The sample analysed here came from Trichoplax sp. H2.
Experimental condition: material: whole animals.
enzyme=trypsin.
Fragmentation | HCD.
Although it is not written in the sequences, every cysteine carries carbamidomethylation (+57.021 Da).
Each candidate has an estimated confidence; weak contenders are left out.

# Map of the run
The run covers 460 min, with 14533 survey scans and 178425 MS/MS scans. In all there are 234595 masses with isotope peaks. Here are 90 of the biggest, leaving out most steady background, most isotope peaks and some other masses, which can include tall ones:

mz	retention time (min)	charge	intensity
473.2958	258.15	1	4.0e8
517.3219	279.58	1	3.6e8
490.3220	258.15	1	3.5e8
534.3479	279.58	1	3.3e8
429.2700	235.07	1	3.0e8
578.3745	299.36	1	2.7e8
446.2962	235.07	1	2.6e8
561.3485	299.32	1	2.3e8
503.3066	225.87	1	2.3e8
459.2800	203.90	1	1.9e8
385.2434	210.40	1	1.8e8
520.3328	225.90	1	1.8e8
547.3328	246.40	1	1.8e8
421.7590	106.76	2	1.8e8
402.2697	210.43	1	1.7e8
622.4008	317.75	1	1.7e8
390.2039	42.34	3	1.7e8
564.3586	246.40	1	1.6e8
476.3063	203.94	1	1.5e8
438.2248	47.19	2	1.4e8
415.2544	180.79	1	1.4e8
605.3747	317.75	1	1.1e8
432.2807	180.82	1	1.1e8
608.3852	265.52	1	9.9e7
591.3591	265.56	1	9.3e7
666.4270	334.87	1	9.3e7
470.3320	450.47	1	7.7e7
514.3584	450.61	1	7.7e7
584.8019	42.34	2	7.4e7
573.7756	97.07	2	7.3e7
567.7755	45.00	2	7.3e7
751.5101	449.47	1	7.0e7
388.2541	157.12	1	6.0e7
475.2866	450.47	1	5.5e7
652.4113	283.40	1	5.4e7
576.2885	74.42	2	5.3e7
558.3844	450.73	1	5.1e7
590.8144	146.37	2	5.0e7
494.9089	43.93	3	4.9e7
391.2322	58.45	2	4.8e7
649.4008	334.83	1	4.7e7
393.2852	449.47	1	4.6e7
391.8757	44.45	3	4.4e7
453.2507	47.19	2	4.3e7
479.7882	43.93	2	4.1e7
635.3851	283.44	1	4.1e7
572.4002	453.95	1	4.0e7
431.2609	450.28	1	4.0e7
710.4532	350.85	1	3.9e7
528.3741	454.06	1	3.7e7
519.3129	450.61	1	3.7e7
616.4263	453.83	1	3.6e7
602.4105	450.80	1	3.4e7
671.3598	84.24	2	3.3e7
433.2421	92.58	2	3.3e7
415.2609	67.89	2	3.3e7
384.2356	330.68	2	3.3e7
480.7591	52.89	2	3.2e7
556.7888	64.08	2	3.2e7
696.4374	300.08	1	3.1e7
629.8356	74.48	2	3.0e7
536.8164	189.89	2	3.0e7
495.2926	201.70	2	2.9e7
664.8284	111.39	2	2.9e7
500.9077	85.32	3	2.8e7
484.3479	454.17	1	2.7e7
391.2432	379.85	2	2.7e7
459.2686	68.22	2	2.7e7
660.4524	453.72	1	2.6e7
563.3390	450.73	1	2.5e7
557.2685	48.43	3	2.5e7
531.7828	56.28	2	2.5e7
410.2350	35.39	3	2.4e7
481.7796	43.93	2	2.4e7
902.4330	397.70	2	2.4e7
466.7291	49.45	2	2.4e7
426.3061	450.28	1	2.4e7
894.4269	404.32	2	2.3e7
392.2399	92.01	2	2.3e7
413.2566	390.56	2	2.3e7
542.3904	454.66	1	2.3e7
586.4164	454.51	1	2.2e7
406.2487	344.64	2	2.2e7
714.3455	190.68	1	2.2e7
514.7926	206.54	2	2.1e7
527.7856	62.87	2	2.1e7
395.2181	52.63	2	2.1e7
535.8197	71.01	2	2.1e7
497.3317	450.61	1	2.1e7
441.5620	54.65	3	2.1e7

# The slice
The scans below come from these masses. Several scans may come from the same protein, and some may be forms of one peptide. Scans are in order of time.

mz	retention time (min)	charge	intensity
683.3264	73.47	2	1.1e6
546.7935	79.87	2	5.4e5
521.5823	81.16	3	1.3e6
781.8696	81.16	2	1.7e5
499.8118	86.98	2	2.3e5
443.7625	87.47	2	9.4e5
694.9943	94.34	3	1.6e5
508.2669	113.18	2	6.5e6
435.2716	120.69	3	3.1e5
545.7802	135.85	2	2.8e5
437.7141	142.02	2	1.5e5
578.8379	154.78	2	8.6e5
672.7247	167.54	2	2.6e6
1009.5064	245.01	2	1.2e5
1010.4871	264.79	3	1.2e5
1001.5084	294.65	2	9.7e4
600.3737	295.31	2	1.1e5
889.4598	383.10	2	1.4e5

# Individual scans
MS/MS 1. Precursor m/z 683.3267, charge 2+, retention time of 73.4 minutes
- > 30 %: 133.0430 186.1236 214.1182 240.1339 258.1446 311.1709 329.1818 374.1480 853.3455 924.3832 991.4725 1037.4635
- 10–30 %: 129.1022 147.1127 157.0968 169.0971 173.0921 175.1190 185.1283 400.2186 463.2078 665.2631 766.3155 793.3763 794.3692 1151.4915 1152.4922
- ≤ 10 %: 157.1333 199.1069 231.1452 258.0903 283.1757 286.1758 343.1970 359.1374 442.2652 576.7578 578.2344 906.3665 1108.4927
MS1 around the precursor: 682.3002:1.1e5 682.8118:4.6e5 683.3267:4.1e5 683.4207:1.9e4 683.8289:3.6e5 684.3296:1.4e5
Assigned peaks: 924.38 (y8+), 133.04 (immonium C(cam)), 311.17 (b4-H2O+), 853.35 (y7+), 240.13 (b3-H2O+), 329.18 (b4+), 1037.46 (y9+), 258.14 (b3+), 129.10 (a2+), 175.12 (y1+), 463.21 (y3+), 173.09 (internal-TA), 766.32 (y6+), 665.26 (y5+), 157.10 (b2+), 185.13 (internal-AI), 343.20 (internal-AIAS), 157.13 (internal-AI-CO), 286.18 (internal-TAI), 578.23 (y4+), 442.27 (b5+), 906.37 (y8-H2O+)
Top candidate: GVTAIASTSDCQR
ID confidence: 99%
Could also be: none

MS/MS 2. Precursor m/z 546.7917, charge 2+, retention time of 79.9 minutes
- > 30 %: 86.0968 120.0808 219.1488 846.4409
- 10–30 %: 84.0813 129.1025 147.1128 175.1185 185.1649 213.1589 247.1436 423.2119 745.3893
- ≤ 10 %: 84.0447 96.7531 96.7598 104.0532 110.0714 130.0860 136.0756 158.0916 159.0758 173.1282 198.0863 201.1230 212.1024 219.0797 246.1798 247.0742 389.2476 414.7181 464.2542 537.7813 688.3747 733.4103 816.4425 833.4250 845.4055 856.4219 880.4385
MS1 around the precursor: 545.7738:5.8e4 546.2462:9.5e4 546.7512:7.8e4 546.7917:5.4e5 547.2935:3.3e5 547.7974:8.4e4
Assigned peaks: 120.08 (immonium F), 219.15 (a2+), 846.44 (y8+), 86.10 (immonium L/I), 745.39 (y7+), 247.14 (b2+), 175.12 (y1+), 688.37 (y6+), 173.13 (internal-VT-CO), 201.12 (internal-VT), 84.04 (immonium Q-NH3), 159.08 (internal-TG), 414.72 (y8-H2O++), 389.25 (y3+), 537.78 (parent-H2O++), 158.09 (y1-NH3+), 464.25 (y9-H2O++)
Top candidate: FVTGGNQTLR
ID confidence: 95%
Could also be: none

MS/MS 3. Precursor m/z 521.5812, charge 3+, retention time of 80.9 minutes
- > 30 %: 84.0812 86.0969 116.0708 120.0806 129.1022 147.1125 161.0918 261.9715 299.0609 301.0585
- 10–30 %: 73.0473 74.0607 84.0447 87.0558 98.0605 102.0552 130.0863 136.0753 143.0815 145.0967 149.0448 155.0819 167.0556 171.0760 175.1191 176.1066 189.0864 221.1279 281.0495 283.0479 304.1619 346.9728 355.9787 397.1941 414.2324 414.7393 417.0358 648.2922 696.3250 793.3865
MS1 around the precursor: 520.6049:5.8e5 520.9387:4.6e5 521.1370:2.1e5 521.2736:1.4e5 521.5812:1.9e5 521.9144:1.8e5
Assigned peaks: 129.10 (y1-H2O+), 84.08 (immonium K-NH3), 161.09 (a2+), 147.11 (y1+), 120.08 (immonium F), 74.06 (y1++), 171.08 (b2-H2O+), 189.09 (b2+), 102.06 (immonium E), 130.09 (y1-NH3+), 84.04 (immonium E-H2O), 87.06 (immonium N)
Top candidate: STATSTSEDNFFKK
ID confidence: 60%
Could also be: none

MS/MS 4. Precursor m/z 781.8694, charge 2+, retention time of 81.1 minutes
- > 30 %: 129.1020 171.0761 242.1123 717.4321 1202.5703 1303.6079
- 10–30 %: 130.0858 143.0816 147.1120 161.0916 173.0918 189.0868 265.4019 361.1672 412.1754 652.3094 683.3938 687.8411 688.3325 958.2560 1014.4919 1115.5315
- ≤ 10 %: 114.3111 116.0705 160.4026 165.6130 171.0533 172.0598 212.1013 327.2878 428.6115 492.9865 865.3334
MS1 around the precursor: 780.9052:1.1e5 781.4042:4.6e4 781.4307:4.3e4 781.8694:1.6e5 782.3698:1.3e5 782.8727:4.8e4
Assigned peaks: 129.10 (y1-H2O+), 171.08 (b2-H2O+), 242.11 (b3-H2O+), 1202.57 (y10+), 1303.61 (y11+), 147.11 (y1+), 189.09 (b2+), 173.09 (internal-TA), 1115.53 (y9+), 1014.49 (y8+), 683.39 (y5+), 161.09 (a2+), 652.31 (y11++), 687.84 (y12++), 361.17 (b4+), 130.09 (y1-NH3+)
Top candidate: STATSTSEDNFFKK
ID confidence: 99%
Could also be: none

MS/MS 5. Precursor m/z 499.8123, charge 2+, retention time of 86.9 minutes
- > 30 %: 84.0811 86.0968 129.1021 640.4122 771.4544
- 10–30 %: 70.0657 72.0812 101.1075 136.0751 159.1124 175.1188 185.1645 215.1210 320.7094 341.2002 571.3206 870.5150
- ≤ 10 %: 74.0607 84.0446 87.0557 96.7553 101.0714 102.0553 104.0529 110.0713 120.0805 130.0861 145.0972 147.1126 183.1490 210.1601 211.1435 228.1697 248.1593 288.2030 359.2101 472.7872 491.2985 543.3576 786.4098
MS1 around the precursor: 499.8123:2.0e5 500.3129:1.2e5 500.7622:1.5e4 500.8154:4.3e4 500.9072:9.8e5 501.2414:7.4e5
Assigned peaks: 84.08 (immonium K-NH3), 640.41 (y6+), 771.45 (y7+), 72.08 (immonium V), 175.12 (y1+), 70.07 (immonium P), 101.11 (a1+), 870.52 (y8+), 320.71 (y6++), 341.20 (b3-H2O+), 211.14 (b2-NH3+), 228.17 (b2+), 359.21 (b3+), 104.05 (immonium M), 543.36 (y5+), 210.16 (b2-H2O+), 491.30 (parent-NH3++)
Top candidate: KVMPAVVVR
ID confidence: 99%
Could also be: none

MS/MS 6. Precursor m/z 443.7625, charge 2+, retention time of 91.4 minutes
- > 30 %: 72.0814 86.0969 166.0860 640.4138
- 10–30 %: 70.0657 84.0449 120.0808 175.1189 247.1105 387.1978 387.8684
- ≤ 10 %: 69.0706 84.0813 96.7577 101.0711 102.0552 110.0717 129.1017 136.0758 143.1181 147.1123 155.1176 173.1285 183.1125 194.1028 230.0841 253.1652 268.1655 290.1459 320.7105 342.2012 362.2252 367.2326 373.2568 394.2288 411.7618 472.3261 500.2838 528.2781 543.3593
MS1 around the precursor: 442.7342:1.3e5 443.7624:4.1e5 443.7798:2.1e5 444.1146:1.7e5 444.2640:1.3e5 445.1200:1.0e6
Compared with scan 5, the neutral mass is about 112.10 Da lighter. Shared peaks include that scan's y1+, y5+, y6+ and y6++. Moved by the same mass: scan 5's b3+ to 247.11 (b2+ here).
Assigned peaks: 72.08 (immonium V), 640.41 (y6+), 70.07 (immonium P), 175.12 (y1+), 247.11 (b2+), 320.71 (y6++), 183.11 (b2-CH4SO+), 472.33 (y4+), 411.76 (parent-CH4SO++), 373.26 (y3+), 268.17 (internal-PAV), 543.36 (y5+), 394.23 (y7++), 367.23 (internal-PAVV)
Top candidate: VM(+15.99)PAVVVR
ID confidence: 99%
Could also be: none

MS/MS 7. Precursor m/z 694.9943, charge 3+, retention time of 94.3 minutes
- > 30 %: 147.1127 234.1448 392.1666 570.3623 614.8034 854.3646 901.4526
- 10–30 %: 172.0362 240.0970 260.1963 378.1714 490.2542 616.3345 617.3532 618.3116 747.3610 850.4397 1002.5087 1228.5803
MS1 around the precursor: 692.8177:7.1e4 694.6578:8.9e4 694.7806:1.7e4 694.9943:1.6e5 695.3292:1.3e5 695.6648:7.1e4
Assigned peaks: 234.14 (y2+), 147.11 (y1+), 747.36 (y6+), 850.44 (b7+), 616.33 (b5+), 618.31 (y5+), 490.25 (y4+)
Top candidate: NKYPIFSNEDQEQQQSK
ID confidence: 90%
Could also be: none

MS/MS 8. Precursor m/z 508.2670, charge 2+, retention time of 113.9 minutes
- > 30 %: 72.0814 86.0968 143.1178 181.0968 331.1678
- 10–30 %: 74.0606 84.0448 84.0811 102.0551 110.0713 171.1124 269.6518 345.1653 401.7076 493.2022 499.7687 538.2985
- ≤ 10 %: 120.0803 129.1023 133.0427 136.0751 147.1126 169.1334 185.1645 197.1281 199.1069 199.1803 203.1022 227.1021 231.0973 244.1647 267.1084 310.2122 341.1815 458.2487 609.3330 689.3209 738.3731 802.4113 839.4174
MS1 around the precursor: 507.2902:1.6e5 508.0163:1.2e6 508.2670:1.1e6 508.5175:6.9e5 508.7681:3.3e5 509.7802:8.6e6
Assigned peaks: nothing assigned
Top candidate: unknown

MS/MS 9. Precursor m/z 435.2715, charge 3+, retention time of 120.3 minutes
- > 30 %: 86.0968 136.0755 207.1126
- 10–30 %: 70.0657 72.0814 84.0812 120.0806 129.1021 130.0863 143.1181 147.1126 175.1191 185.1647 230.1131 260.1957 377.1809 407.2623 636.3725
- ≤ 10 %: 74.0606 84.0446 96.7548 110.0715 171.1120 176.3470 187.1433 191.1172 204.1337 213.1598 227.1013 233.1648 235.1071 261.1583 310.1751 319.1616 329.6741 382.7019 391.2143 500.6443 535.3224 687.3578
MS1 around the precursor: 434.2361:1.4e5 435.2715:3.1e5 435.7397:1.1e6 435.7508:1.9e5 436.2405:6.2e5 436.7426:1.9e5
Assigned peaks: nothing assigned
Top candidate: unassigned

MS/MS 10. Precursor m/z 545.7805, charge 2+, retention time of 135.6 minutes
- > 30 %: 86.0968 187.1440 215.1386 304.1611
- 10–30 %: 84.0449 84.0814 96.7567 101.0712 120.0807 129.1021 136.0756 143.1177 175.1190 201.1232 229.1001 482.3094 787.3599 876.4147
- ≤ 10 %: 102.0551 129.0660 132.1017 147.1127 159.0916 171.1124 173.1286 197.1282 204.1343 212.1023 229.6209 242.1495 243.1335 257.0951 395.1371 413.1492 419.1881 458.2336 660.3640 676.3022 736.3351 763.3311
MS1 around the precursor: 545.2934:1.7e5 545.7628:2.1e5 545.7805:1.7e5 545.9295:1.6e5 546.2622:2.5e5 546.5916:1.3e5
Assigned peaks: 86.10 (immonium L/I), 187.14 (a2+), 215.14 (b2+), 129.10 (y1-H2O+), 84.08 (immonium K-NH3), 876.41 (y8+), 763.33 (y7+), 676.30 (y6+), 159.09 (immonium W), 147.11 (y1+), 204.13 (y2+), 197.13 (b2-H2O+)
Top candidate: TIISGWNDGK
ID confidence: 99%
Could also be: none

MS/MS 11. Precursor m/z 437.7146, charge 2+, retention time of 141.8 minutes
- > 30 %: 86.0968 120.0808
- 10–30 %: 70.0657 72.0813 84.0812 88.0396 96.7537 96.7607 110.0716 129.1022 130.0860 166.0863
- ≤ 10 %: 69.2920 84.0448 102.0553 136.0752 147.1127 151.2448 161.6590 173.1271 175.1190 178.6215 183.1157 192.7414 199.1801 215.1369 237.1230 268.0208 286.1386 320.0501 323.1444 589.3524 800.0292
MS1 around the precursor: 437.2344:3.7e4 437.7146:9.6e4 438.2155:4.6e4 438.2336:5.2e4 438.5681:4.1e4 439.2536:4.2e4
Assigned peaks: nothing assigned
Top candidate: none found

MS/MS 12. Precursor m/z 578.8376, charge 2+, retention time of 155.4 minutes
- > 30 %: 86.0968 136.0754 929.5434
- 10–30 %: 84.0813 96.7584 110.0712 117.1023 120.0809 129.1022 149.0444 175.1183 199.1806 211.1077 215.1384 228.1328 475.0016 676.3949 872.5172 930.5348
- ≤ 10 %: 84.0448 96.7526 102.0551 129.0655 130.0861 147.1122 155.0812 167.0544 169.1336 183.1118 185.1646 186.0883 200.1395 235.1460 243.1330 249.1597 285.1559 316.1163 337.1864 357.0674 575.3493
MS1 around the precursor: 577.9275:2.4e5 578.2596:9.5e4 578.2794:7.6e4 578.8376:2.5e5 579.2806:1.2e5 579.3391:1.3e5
Assigned peaks: 86.10 (immonium L/I), 929.54 (y9+), 228.13 (b2+), 211.11 (b2-NH3+), 175.12 (y1+), 676.39 (y6+), 872.52 (y8+), 84.04 (immonium Q-NH3), 155.08 (internal-GP), 575.35 (y5+), 285.16 (b3+), 200.14 (a2+), 186.09 (internal-QG)
Top candidate: VQGPVTSISLR
ID confidence: 99%
Could also be: none

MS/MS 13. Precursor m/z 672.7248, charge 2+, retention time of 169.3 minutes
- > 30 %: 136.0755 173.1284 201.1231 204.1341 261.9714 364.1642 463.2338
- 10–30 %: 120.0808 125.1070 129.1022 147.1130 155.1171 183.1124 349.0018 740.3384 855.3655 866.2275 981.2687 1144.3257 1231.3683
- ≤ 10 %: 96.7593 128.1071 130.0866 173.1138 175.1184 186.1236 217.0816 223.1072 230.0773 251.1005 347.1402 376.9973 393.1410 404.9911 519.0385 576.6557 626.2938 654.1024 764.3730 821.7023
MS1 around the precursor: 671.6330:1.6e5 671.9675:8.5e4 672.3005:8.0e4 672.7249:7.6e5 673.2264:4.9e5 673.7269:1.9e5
Assigned peaks: nothing assigned
Top candidate: no reliable match

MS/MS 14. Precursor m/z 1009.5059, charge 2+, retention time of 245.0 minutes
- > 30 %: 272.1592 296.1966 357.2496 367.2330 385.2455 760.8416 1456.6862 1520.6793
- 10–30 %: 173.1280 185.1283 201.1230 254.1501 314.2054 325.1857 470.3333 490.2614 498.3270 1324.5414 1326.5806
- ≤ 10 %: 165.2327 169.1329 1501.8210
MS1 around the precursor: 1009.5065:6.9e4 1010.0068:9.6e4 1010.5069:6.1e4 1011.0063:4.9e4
Assigned peaks: 385.25 (b4+), 272.16 (internal-SLA), 1520.68 (y15+), 760.84 (y15++), 367.23 (b4-H2O+), 357.25 (a4+), 1456.69 (y15-CH4SO+), 296.20 (b3-H2O+), 470.33 (a5+), 314.21 (b3+), 254.15 (internal-PVG), 201.12 (b2+), 173.13 (a2+), 185.13 (internal-LA), 325.19 (internal-PVGA), 498.33 (b5+), 490.26 (y5+)
Top candidate: ISLALPVGAVM(+15.99)NCADNTGAK
ID confidence: 90%
Could also be: none

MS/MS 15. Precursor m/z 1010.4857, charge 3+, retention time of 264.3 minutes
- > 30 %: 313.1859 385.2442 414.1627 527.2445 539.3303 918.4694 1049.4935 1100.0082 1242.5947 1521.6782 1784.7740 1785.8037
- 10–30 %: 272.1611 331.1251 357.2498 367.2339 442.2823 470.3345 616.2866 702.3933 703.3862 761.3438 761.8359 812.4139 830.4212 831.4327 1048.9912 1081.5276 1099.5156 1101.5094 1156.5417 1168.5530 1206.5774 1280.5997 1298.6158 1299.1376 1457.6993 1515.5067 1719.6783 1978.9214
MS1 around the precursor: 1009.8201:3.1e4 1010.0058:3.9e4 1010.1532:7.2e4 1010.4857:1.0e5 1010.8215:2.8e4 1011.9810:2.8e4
Assigned peaks: nothing assigned
Top candidate: not identified

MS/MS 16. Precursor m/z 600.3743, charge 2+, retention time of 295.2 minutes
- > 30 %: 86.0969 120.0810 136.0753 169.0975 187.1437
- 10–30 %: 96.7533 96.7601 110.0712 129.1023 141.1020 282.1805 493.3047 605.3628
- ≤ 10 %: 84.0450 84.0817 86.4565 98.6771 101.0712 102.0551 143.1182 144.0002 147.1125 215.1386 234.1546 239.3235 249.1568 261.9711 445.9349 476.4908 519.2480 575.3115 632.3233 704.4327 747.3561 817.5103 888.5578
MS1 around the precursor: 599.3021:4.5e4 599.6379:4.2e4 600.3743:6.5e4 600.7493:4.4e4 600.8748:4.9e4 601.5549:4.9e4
Assigned peaks: 86.10 (immonium L/I), 120.08 (immonium F), 187.14 (a2+), 169.10 (internal-PA), 493.30 (y9++), 605.36 (y5+), 141.10 (internal-PA-CO), 129.10 (y1-H2O+), 282.18 (internal-LPA), 817.51 (y7+), 147.11 (y1+), 704.43 (y6+), 888.56 (y8+), 215.14 (b2+), 84.08 (immonium K-NH3)
Top candidate: TLPAIVPFTLK
ID confidence: 99%
Could also be: none

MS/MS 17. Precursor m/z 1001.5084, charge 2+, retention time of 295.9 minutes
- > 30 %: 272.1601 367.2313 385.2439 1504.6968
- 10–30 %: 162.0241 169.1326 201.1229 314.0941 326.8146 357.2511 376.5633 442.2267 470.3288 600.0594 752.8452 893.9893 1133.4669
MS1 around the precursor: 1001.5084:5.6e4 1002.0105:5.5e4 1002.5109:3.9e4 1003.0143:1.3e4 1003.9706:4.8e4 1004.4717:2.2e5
Relative to scan 14, the neutral mass is about 15.99 Da lighter. Shared peaks include that scan's b2+ and b4+. Moved by the same mass, divided by the ion's charge: scan 14's y15+ to 1504.70, y15++ to 752.85.
Assigned peaks: 1504.70 (y15+), 385.24 (b4+), 367.23 (b4-H2O+), 272.16 (internal-SLA), 752.85 (y15++), 201.12 (b2+), 357.25 (a4+)
Top candidate: ISLALPVGAVMNCADNTGAK
ID confidence: 60%
Could also be: none

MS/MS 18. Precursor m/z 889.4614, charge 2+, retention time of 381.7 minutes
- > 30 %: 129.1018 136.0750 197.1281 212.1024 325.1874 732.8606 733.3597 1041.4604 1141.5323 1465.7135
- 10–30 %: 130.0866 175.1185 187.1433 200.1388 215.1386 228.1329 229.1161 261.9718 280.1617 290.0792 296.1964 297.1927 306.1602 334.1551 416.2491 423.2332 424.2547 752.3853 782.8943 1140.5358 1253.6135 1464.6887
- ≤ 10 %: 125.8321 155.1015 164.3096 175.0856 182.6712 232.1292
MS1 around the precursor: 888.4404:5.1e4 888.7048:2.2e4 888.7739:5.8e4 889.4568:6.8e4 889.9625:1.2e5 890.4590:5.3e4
Assigned peaks: 197.13 (b2-H2O+), 325.19 (internal-PNI), 733.36 (y12++ isotope), 732.86 (y12++), 1041.46 (y8+), 215.14 (b2+), 1140.54 (y9+), 423.23 (y3+), 296.20 (b3-H2O+), 1464.69 (y12+), 175.12 (y1+), 424.25 (internal-VPNI), 1253.61 (y10+), 187.14 (a2+), 752.39 (y6+)
Top candidate: ITVPNIVCETIDFTR
ID confidence: 99%
Could also be: none

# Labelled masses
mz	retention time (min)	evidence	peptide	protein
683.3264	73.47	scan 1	GVTAIASTSDCQR	Cilia- and flagella-associated protein 52 (B3RQ27)
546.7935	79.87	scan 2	FVTGGNQTLR	Cilia- and flagella-associated protein 52 (B3RQ27)
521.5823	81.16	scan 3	STATSTSEDNFFKK (uncertain)	Uncharacterized protein (B3RU87), if the peptide is right
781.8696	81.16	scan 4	STATSTSEDNFFKK	Uncharacterized protein (B3RU87)
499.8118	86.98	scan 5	KVMPAVVVR	Large ribosomal subunit protein uL14 (B3RPL6)
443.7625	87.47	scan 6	VM(+15.99)PAVVVR	Large ribosomal subunit protein uL14 (B3RPL6)
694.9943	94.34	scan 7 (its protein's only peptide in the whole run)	NKYPIFSNEDQEQQQSK	RRM domain-containing protein (B3RMR7) (rests on one peptide)
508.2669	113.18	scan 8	unassigned	-
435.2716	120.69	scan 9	unassigned	-
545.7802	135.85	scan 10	TIISGWNDGK	Cilia- and flagella-associated protein 52 (B3RQ27)
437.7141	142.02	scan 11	unassigned	-
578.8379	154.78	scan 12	VQGPVTSISLR	Cilia- and flagella-associated protein 52 (B3RQ27)
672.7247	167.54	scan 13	unassigned	-
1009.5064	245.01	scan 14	ISLALPVGAVM(+15.99)NCADNTGAK	Large ribosomal subunit protein uL14 (B3RPL6)
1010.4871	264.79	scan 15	unassigned	-
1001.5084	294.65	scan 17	ISLALPVGAVMNCADNTGAK (uncertain)	Large ribosomal subunit protein uL14 (B3RPL6), if the peptide is right
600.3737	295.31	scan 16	TLPAIVPFTLK	Uncharacterized protein (B3RU87)
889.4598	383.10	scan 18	ITVPNIVCETIDFTR	Cilia- and flagella-associated protein 52 (B3RQ27)

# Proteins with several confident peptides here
- Scans 1, 2, 10, 12 and 18: 5 peptides of Cilia- and flagella-associated protein 52 (TRIADDRAFT_53754, B3RQ27, Trichoplax adhaerens). These scans cover residues 171-180, 291-301, 372-386, 390-399 and 421-433 of its 622 residues.
- Scans 4 and 16: 2 peptides of Uncharacterized protein (TRIADDRAFT_63107, B3RU87, Trichoplax adhaerens). These scans cover residues 2-15 and 76-86 of its 139 residues. Scan 3 may belong here too.
- Scans 5, 6 and 14: 3 peptides of Large ribosomal subunit protein uL14 (TRIADDRAFT_21629, B3RPL6, Trichoplax adhaerens). These scans cover residues 12-31 and 71-79 of its 136 residues. Scan 17 may belong here too.